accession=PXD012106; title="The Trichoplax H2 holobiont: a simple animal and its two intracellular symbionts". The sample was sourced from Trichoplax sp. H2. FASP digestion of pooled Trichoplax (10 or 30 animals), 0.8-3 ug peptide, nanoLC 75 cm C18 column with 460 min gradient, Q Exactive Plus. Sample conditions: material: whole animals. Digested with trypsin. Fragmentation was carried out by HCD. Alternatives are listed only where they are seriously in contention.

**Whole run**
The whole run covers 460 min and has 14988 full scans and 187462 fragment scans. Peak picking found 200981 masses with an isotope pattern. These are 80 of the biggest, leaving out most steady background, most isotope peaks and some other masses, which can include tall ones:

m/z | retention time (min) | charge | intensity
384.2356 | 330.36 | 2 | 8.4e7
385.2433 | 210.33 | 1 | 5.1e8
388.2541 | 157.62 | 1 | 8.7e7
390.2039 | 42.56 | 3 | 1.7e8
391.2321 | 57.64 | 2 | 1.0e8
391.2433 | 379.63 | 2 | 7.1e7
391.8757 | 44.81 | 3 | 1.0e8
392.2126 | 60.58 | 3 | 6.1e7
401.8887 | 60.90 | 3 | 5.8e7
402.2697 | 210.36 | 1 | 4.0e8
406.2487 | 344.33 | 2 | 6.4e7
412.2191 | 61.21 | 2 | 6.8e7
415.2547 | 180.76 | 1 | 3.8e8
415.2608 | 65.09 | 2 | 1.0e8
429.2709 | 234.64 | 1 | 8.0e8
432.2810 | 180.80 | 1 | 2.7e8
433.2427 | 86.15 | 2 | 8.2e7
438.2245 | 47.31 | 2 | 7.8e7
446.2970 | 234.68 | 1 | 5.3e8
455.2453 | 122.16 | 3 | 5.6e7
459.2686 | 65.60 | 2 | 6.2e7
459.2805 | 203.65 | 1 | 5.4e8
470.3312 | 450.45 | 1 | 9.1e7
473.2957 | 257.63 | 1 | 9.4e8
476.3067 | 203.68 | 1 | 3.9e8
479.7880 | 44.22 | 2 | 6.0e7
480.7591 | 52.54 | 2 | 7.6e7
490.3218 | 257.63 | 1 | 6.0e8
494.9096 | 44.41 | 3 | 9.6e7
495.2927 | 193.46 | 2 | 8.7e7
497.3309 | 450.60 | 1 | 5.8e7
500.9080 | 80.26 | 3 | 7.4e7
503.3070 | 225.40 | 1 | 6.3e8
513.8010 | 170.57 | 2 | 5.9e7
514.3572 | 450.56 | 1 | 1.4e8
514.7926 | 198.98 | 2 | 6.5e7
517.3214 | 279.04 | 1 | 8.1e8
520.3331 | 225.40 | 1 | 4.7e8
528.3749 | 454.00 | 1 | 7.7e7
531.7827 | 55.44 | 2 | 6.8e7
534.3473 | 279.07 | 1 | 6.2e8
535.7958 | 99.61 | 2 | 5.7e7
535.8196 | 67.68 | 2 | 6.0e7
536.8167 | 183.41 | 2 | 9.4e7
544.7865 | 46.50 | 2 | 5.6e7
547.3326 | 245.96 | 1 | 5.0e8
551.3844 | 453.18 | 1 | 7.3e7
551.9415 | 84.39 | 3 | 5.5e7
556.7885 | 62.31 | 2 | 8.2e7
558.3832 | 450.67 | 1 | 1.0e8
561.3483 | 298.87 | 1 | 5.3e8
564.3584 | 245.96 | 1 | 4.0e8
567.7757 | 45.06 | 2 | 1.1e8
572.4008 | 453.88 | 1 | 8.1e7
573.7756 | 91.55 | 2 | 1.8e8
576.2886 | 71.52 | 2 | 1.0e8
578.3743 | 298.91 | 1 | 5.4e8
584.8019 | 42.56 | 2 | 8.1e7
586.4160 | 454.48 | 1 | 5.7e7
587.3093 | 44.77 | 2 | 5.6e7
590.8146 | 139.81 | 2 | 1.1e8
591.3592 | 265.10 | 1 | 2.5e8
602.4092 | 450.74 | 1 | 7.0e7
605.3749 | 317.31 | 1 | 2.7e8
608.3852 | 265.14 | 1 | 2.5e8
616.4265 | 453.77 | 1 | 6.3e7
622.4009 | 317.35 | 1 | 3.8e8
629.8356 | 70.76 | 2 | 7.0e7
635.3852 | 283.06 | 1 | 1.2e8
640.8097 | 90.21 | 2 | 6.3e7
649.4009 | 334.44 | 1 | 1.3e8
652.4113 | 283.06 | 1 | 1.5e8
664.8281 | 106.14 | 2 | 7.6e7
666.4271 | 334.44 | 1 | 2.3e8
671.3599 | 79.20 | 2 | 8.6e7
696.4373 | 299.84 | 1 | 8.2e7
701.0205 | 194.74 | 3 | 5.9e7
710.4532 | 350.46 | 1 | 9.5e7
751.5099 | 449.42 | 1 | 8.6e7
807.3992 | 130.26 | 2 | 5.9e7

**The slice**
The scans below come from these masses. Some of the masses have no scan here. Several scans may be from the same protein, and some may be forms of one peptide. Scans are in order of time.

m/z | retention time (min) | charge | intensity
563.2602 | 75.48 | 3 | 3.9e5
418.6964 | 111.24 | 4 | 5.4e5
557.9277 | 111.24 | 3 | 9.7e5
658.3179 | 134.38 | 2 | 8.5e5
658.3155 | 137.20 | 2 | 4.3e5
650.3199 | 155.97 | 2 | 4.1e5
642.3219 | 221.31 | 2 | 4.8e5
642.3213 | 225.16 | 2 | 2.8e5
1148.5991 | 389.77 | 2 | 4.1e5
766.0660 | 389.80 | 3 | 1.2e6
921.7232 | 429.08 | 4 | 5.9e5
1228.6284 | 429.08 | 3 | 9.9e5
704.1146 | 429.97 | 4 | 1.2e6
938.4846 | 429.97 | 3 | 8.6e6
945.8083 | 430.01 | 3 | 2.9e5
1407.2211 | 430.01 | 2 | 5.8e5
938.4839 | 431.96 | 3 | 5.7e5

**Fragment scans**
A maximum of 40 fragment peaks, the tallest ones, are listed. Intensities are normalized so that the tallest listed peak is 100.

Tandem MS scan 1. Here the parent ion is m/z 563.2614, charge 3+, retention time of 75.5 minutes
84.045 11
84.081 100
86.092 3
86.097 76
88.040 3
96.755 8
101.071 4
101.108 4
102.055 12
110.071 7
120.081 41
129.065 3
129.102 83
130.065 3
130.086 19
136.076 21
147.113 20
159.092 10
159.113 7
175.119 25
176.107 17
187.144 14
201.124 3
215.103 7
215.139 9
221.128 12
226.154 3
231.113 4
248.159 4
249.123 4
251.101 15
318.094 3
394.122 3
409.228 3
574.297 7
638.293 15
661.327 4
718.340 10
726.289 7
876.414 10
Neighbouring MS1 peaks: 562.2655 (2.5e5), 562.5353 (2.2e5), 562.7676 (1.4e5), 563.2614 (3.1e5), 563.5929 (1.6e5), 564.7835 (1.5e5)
Rank 1: KDSDAEEFKGWM(ox)TK
Confidence: 0.60
Lower-ranked matches: none of these 0.40
Peak assignments: 84.045 immonium E-H2O | 84.081 immonium K-NH3 | 88.040 immonium D | 101.108 a1 | 102.055 immonium E | 120.081 immonium F | 129.102 y1-H2O | 130.086 y1-NH3 | 147.113 y1 | 159.092 immonium W | 248.159 y2 | 574.297 y5-CH4SO | 638.293 y5

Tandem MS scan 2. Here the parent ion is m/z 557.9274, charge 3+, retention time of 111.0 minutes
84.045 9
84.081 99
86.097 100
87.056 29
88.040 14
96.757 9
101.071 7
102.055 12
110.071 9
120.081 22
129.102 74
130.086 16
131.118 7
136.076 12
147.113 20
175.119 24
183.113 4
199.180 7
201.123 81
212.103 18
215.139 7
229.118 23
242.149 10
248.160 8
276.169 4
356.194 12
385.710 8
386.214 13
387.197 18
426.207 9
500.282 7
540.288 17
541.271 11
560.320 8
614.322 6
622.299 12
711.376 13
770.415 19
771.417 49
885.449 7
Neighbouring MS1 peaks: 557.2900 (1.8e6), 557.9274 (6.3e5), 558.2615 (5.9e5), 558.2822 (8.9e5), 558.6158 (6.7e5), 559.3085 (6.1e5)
Rank 1: KDSDAEEFKGWMTK
Confidence: 0.60
Lower-ranked matches: none of these 0.40
Peak assignments: 84.045 immonium E-H2O | 84.081 immonium K-NH3 | 88.040 immonium D | 102.055 immonium E | 120.081 immonium F | 129.102 y1-H2O | 130.086 y1-NH3 | 147.113 y1 | 248.160 y2 | 622.299 y5
Probably mixed in: IQFKEDSNPNLPDR, 3+, precursor 558.28. Ions: 175.119 y1 | 242.149 b2 | 387.197 y3 | 500.282 y4 | 614.322 y5 | 711.376 y6

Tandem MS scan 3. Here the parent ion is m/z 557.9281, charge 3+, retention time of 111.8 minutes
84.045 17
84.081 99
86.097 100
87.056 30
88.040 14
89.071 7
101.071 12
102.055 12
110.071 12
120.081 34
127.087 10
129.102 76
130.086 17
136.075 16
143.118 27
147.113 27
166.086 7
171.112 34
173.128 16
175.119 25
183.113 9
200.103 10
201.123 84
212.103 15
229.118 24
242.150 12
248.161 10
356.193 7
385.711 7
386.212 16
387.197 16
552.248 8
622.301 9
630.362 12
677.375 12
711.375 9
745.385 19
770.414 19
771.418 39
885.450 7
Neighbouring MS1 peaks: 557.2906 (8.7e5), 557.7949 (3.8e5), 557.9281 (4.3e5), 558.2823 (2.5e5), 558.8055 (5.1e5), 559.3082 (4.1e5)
Rank 1: KDSDAEEFKGWMTK
Confidence: 0.90
Lower-ranked matches: none
Peak assignments: 84.045 immonium E-H2O | 84.081 immonium K-NH3 | 88.040 immonium D | 102.055 immonium E | 120.081 immonium F | 129.102 y1-H2O | 130.086 y1-NH3 | 147.113 y1 | 166.086 b3 2+ | 248.161 y2 | 552.248 parent-NH3 3+ | 622.301 y5

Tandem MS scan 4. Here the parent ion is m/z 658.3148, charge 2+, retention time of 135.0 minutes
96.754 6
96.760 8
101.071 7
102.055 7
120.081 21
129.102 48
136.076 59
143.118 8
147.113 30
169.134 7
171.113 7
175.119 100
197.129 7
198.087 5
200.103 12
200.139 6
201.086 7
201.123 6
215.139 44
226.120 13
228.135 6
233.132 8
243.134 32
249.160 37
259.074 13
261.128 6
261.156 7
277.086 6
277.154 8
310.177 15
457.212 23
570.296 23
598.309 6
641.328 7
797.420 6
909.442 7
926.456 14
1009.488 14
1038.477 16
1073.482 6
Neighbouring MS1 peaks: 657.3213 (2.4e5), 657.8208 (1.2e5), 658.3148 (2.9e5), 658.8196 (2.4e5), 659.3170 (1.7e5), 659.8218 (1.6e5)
Rank 1: IEM(ox)ENIIM(ox)YK
Confidence: 0.99
Lower-ranked matches: none
Peak assignments: 102.055 immonium E | 129.102 y1-H2O | 136.076 immonium Y | 147.113 y1 | 215.139 a2 | 243.134 b2 | 310.177 y2 | 457.212 y3 | 570.296 y4 | 797.420 y6 | 909.442 y7-NH3

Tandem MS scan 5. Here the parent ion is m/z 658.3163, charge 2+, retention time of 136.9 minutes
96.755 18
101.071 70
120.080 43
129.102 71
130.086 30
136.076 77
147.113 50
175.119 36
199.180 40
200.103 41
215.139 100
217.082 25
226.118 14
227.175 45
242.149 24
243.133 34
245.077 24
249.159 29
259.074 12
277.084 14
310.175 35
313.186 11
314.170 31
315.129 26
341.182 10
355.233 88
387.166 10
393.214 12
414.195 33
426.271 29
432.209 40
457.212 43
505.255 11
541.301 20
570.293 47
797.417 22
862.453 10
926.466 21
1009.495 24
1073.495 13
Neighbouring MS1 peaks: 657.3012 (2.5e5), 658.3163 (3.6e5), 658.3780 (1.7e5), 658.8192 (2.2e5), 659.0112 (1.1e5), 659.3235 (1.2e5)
The same precursor as scan 4, but 2 min later. The peaks in common include that scan's b2, y1, y2, y3, y4 and y6.
Rank 1: IEM(ox)ENIIM(ox)YK
Confidence: 0.99
Lower-ranked matches: none
Peak assignments: 129.102 y1-H2O | 130.086 y1-NH3 | 136.076 immonium Y | 147.113 y1 | 215.139 a2 | 243.133 b2 | 310.175 y2 | 393.214 y3-CH4SO | 457.212 y3 | 570.293 y4 | 797.417 y6 | 926.466 y7 | 1009.495 y8-CH4SO | 1073.495 y8

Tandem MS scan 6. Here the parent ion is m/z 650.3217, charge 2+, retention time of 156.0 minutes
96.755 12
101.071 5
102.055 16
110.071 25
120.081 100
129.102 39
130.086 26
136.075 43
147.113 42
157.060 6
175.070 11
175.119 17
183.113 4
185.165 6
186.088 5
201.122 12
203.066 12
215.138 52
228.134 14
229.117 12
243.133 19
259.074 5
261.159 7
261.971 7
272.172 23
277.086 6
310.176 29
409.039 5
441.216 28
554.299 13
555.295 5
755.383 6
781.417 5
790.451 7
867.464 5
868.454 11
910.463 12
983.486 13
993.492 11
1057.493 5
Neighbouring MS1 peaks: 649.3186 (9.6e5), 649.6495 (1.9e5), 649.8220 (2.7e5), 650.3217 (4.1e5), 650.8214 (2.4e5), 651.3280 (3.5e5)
Compared with scan 4, this peptide measures about 15.99 Da lighter. Recurring here: scan 4's b2, y1 and y2. Shifted by that mass: that scan's y3 to 441.216, y4 to 554.299, y6 to 781.417.
Rank 1: IEM(ox)ENIIMYK
Confidence: 0.99
Lower-ranked matches: none
Peak assignments: 102.055 immonium E | 129.102 y1-H2O | 130.086 y1-NH3 | 136.075 immonium Y | 147.113 y1 | 215.138 a2 | 228.134 int. NI | 243.133 b2 | 259.074 int. EM(ox)-H2O | 277.086 int. EM(ox) | 310.176 y2 | 441.216 y3 | 554.299 y4 | 781.417 y6 | 910.463 y7 | 1057.493 y8

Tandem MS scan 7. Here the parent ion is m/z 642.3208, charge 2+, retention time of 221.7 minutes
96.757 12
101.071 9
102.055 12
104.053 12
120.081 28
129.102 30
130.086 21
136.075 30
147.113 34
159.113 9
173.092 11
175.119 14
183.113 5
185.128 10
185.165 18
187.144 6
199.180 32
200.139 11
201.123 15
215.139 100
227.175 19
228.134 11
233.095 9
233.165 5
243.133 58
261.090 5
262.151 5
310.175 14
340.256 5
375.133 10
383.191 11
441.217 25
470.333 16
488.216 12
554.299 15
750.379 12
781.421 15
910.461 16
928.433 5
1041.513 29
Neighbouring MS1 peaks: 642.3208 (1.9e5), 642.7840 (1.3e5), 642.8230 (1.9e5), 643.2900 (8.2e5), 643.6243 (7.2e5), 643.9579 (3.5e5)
Against scan 6, this peptide measures about 16.00 Da lighter. The peaks in common include that scan's b2, y1, y2, y3, y4, y6 and y7. Moved by the same mass: scan 6's y8 to 1041.513.
Rank 1: IEMENIIMYK
Confidence: 0.99
Lower-ranked matches: none
Peak assignments: 102.055 immonium E | 104.053 immonium M | 129.102 y1-H2O | 130.086 y1-NH3 | 136.075 immonium Y | 147.113 y1 | 199.180 int. II-CO | 200.139 int. NI-CO | 215.139 a2 | 227.175 int. II | 228.134 int. NI | 233.095 int. EM-CO | 243.133 b2 | 261.090 int. EM | 310.175 y2 | 375.133 int. MEN | 441.217 y3 | 488.216 int. MENI | 554.299 y4 | 781.421 y6 | 910.461 y7 | 1041.513 y8

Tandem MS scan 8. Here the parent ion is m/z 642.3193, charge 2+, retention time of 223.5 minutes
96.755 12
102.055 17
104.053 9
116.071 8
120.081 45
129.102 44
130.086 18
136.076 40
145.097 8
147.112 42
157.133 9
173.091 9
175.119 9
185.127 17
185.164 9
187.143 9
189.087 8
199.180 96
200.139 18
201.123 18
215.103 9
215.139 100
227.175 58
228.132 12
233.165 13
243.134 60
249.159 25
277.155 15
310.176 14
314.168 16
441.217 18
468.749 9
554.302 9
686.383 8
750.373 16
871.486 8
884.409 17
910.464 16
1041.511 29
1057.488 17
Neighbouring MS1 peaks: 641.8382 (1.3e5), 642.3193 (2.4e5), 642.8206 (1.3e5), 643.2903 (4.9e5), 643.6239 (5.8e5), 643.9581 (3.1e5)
Same precursor as scan 7, but 2 min later. The peaks in common include that scan's b2, y1, y2, y3, y4, y7 and y8.
Rank 1: IEMENIIMYK
Confidence: 0.99
Lower-ranked matches: none
Peak assignments: 102.055 immonium E | 104.053 immonium M | 129.102 y1-H2O | 130.086 y1-NH3 | 136.076 immonium Y | 147.112 y1 | 215.139 a2 | 243.134 b2 | 310.176 y2 | 441.217 y3 | 554.302 y4 | 910.464 y7 | 1041.511 y8

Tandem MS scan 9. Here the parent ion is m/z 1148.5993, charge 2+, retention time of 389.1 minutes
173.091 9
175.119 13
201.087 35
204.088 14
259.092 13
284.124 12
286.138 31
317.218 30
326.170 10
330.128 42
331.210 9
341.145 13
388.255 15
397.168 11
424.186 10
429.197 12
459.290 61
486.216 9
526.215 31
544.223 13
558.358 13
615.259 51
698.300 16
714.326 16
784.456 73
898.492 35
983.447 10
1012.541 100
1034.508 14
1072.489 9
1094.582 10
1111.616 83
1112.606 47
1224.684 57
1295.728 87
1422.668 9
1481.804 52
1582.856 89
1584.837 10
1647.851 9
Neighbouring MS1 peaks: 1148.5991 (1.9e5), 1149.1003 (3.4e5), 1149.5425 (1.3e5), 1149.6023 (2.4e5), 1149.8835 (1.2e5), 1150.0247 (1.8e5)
Rank 1: AEEVDAVTWALVNNPEVAAGLK
Confidence: 0.99
Lower-ranked matches: none
Peak assignments: 173.091 a2 | 201.087 b2 | 259.092 int. EE | 286.138 int. VDA | 317.218 y3 | 326.170 int. PEV | 330.128 b3 | 341.145 int. NPE | 388.255 y4 | 429.197 b4 | 459.290 y5 | 526.215 b5-H2O | 544.223 b5 | 558.358 y6 | 615.259 b6 | 714.326 b7 | 784.456 y8 | 898.492 y9 | 983.447 b9-H2O | 1012.541 y10 | 1072.489 b10 | 1094.582 y11-NH3 | 1111.616 y11 | 1224.684 y12 | 1295.728 y13 | 1481.804 y14 | 1582.856 y15

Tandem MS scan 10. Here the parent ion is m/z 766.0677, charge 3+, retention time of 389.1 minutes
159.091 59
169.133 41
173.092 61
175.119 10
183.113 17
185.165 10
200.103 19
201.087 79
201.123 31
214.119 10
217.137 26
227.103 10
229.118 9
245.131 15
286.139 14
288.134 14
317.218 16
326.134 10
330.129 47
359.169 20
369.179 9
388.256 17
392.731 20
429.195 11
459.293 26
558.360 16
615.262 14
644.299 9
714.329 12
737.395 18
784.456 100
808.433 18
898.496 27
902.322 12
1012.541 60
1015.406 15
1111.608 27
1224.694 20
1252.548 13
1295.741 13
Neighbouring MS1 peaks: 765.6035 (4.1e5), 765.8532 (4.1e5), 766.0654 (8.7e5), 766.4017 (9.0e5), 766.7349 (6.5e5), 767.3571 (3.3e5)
Same neutral mass as scan 9, at another charge and at about the same time. Recurring here: that scan's y5, y6, y8, y9, y10, y11, y12 and y13.
Rank 1: AEEVDAVTWALVNNPEVAAGLK
Confidence: 0.99
Lower-ranked matches: none
Peak assignments: 159.091 immonium W | 173.092 a2 | 183.113 int. VT-H2O | 200.103 int. AAG | 201.087 b2 | 201.123 int. VT | 214.119 int. VN | 227.103 int. PE | 229.118 int. EV | 286.139 int. VDA | 288.134 int. TW | 317.218 y3 | 330.129 b3 | 359.169 int. TWA | 388.256 y4 | 392.731 y8 2+ | 429.195 b4 | 459.293 y5 | 558.360 y6 | 615.262 b6 | 714.329 b7 | 784.456 y8 | 898.496 y9 | 1012.541 y10 | 1111.608 y11 | 1224.694 y12 | 1295.741 y13

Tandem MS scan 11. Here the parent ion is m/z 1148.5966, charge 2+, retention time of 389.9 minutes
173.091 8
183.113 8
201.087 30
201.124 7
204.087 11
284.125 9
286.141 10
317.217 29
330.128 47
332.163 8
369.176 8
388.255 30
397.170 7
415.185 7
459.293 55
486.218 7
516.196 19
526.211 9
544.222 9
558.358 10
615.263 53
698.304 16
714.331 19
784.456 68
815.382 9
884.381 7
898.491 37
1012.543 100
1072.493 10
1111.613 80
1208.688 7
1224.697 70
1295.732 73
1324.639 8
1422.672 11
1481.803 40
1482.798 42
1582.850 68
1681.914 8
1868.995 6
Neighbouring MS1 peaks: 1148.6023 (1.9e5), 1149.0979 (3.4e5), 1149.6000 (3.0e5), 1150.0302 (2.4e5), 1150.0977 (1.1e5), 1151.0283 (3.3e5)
Same neutral mass as scan 10, at another charge. Recurring here: scan 10's y5, y6, y8, y9, y10, y11, y12 and y13.
Rank 1: AEEVDAVTWALVNNPEVAAGLK
Confidence: 0.99
Lower-ranked matches: none
Peak assignments: 173.091 a2 | 183.113 int. VT-H2O | 201.087 b2 | 201.124 int. VT | 286.141 int. VDA | 317.217 y3 | 330.128 b3 | 388.255 y4 | 415.185 int. EVDA | 459.293 y5 | 526.211 b5-H2O | 544.222 b5 | 558.358 y6 | 615.263 b6 | 714.331 b7 | 784.456 y8 | 815.382 b8 | 898.491 y9 | 1012.543 y10 | 1072.493 b10 | 1111.613 y11 | 1224.697 y12 | 1295.732 y13 | 1481.803 y14 | 1482.798 y14 13C | 1582.850 y15 | 1681.914 y16

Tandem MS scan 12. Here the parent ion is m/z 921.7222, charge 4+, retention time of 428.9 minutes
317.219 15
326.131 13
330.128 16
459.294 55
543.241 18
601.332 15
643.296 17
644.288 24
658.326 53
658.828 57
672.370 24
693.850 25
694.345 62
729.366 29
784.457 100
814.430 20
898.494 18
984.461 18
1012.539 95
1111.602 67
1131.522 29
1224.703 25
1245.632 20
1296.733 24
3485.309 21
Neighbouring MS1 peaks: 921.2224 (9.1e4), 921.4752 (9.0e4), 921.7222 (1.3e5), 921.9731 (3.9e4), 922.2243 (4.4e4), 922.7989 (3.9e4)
Rank 1: DLDQATPKDFIAAAEEVDAVTWALVNNPEVAAGLK as its M+2 isotope
Confidence: 0.90
Lower-ranked matches: none
Peak assignments: 317.219 y3 | 326.131 b3-H2O | 330.128 int. AEE | 459.294 y5 | 543.241 b5 | 601.332 int. PKDFI | 644.288 b6 | 658.326 b12 2+ | 658.828 b12 2+ 13C | 672.370 int. PKDFIA | 693.850 b13 2+ | 694.345 b13 2+ 13C | 729.366 b14 2+ | 784.457 y8 | 898.494 y9 | 984.461 b9 | 1012.539 y10 | 1111.602 y11 | 1131.522 b10 | 1224.703 y12

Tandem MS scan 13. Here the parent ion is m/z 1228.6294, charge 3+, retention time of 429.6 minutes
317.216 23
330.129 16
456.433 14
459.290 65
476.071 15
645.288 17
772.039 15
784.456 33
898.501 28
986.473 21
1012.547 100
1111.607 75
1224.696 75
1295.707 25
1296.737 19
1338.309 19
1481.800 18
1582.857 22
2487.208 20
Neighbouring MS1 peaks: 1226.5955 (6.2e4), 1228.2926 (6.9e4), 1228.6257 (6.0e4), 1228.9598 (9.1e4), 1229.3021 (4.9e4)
Rank 1: DLDQATPKDFIAAAEEVDAVTWALVNNPEVAAGLK as its M+2 isotope
Confidence: 0.90
Lower-ranked matches: none
Peak assignments: 317.216 y3 | 330.129 int. AEE | 459.290 y5 | 784.456 y8 | 898.501 y9 | 1012.547 y10 | 1111.607 y11 | 1224.696 y12 | 1295.707 y13 | 1481.800 y14 | 1582.857 y15

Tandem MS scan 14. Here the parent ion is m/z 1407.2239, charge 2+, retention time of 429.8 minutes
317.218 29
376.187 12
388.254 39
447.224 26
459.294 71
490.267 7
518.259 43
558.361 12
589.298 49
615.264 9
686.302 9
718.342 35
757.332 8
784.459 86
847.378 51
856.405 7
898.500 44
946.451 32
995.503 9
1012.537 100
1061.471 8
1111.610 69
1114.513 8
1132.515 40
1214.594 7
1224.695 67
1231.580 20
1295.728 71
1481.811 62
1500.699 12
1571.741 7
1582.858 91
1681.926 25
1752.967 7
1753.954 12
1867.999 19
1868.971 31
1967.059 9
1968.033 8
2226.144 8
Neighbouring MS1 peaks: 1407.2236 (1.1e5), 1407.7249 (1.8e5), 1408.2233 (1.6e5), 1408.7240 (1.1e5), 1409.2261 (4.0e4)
Against scan 9, this peptide measures about 517.25 Da heavier. The peaks in common include scan 9's y8, y9, y10, y11, y12, y13, y14 and y15. Moved by the same mass: that scan's b2 to 718.342 (b7 here), b3 to 847.378 (b8 here), b4 to 946.451 (b9 here), b5 to 1061.471 (b10 here), b6 to 1132.515 (b11 here).
Rank 1: DFIAAAEEVDAVTWALVNNPEVAAGLK
Confidence: 0.99
Lower-ranked matches: none
Peak assignments: 317.218 y3 | 376.187 b3 | 388.254 y4 | 447.224 b4 | 459.294 y5 | 490.267 a5 | 518.259 b5 | 558.361 y6 | 589.298 b6 | 718.342 b7 | 784.459 y8 | 847.378 b8 | 898.500 y9 | 946.451 b9 | 1012.537 y10 | 1061.471 b10 | 1111.610 y11 | 1114.513 b11-H2O | 1132.515 b11 | 1224.695 y12 | 1231.580 b12 | 1295.728 y13 | 1481.811 y14 | 1500.699 b14-H2O | 1571.741 b15-H2O | 1582.858 y15 | 1681.926 y16 | 1752.967 y17 | 1867.999 y18 | 1967.059 y19

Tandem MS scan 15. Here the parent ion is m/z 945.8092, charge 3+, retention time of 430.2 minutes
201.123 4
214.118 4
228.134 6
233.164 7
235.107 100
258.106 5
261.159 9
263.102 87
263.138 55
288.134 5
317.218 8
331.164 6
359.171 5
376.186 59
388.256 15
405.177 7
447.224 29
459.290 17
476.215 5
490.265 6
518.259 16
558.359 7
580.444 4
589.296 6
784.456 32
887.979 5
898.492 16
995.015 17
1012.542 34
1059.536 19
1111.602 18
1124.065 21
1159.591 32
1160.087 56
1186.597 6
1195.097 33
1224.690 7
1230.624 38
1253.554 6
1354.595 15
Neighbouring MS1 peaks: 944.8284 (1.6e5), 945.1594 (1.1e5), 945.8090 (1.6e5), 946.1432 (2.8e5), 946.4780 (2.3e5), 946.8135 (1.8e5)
Against scan 14, this peptide measures about 21.97 Da heavier. The peaks in common include that scan's y4, y5, y6, y8, y9, y10, y11 and y12. Moved by the same mass: scan 14's b12 to 1253.554.
Rank 1: DFIAAAEEVDAVTWALVNNPEVAAGLK plus a sodium ion in place of a proton (+21.982 Da), site not determined
Confidence: 0.90
Lower-ranked matches: none
Peak assignments: 201.123 int. VT | 214.118 int. VN | 233.164 int. FI-CO | 235.107 a2 | 261.159 int. FI | 263.102 b2 | 288.134 int. TW | 317.218 y3 | 359.171 int. TWA | 376.186 b3 | 388.256 y4 | 447.224 b4 | 459.290 y5 | 490.265 a5 | 518.259 b5 | 558.359 y6 | 589.296 b6 | 784.456 y8 | 898.492 y9 | 995.015 y19 2+ | 1012.542 y10 | 1059.536 y20 2+ | 1111.602 y11 | 1124.065 y21 2+ | 1159.591 y22 2+ | 1160.087 y22 2+ 13C | 1186.597 y23-NH3 2+ | 1195.097 y23 2+ | 1224.690 y12 | 1230.624 y24 2+ | 1253.554 b12 | 1354.595 b13

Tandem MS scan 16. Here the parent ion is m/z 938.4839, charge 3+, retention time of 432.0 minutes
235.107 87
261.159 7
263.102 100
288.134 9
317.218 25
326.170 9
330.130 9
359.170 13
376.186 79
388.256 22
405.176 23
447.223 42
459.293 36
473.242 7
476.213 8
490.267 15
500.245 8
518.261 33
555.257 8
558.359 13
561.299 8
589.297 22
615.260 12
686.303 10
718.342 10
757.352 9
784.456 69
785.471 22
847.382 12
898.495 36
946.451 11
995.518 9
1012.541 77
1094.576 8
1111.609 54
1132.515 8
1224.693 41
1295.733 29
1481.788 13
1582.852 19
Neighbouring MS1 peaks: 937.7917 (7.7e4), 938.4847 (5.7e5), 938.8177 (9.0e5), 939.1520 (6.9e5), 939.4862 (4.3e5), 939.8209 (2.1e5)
The same neutral mass as scan 14, at another charge, but 2 min later. Recurring here: that scan's y6, y8, y9, y10, y11, y12, y13 and y15.
Rank 1: DFIAAAEEVDAVTWALVNNPEVAAGLK
Confidence: 0.99
Lower-ranked matches: none
Peak assignments: 235.107 a2 | 261.159 int. FI | 263.102 b2 | 288.134 int. TW | 317.218 y3 | 326.170 int. PEV | 330.130 int. AEE | 359.170 int. TWA | 376.186 b3 | 388.256 y4 | 447.223 b4 | 459.293 y5 | 490.267 a5 | 500.245 b5-H2O | 518.261 b5 | 558.359 y6 | 561.299 a6 | 589.297 b6 | 718.342 b7 | 784.456 y8 | 847.382 b8 | 898.495 y9 | 946.451 b9 | 995.518 y10-NH3 | 1012.541 y10 | 1094.576 y11-NH3 | 1111.609 y11 | 1132.515 b11 | 1224.693 y12 | 1295.733 y13 | 1582.852 y15

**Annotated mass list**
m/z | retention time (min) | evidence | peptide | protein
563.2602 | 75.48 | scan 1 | KDSDAEEFKGWM(ox)TK (uncertain) | Protein disulfide-isomerase (B3RMN2), if the peptide is right
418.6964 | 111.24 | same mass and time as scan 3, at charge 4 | KDSDAEEFKGWMTK | Protein disulfide-isomerase (B3RMN2)
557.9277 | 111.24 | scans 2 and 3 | KDSDAEEFKGWMTK | Protein disulfide-isomerase (B3RMN2)
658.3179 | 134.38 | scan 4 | IEM(ox)ENIIM(ox)YK | Protein disulfide-isomerase (B3RMN2)
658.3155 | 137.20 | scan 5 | IEM(ox)ENIIM(ox)YK | Protein disulfide-isomerase (B3RMN2)
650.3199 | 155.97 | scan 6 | IEM(ox)ENIIMYK | Protein disulfide-isomerase (B3RMN2)
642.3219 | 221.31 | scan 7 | IEMENIIMYK | Protein disulfide-isomerase (B3RMN2)
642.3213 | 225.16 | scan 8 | IEMENIIMYK | Protein disulfide-isomerase (B3RMN2)
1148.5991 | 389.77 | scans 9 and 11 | AEEVDAVTWALVNNPEVAAGLK | Protein disulfide-isomerase (B3RMN2)
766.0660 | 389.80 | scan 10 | AEEVDAVTWALVNNPEVAAGLK | Protein disulfide-isomerase (B3RMN2)
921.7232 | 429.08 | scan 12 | DLDQATPKDFIAAAEEVDAVTWALVNNPEVAAGLK as its M+2 isotope | Protein disulfide-isomerase (B3RMN2)
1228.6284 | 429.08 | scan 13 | DLDQATPKDFIAAAEEVDAVTWALVNNPEVAAGLK as its M+2 isotope | Protein disulfide-isomerase (B3RMN2)
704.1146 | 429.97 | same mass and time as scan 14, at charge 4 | DFIAAAEEVDAVTWALVNNPEVAAGLK | Protein disulfide-isomerase (B3RMN2)
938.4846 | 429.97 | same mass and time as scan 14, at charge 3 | DFIAAAEEVDAVTWALVNNPEVAAGLK | Protein disulfide-isomerase (B3RMN2)
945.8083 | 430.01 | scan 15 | DFIAAAEEVDAVTWALVNNPEVAAGLK and a sodium ion in place of a proton (+21.982 Da), position not fixed by the fragments | Protein disulfide-isomerase (B3RMN2)
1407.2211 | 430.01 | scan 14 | DFIAAAEEVDAVTWALVNNPEVAAGLK | Protein disulfide-isomerase (B3RMN2)
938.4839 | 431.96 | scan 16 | DFIAAAEEVDAVTWALVNNPEVAAGLK | Protein disulfide-isomerase (B3RMN2)

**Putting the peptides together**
- Scans 3, 4, 5, 6, 7, 8, 9, 10, 11, 12, 13, 14, 15 and 16: 5 peptides of Protein disulfide-isomerase (TRIADDRAFT_52862, B3RMN2, Trichoplax adhaerens). These scans cover residues 144-202 of its 491 residues. Scans 1 and 2 may belong here too.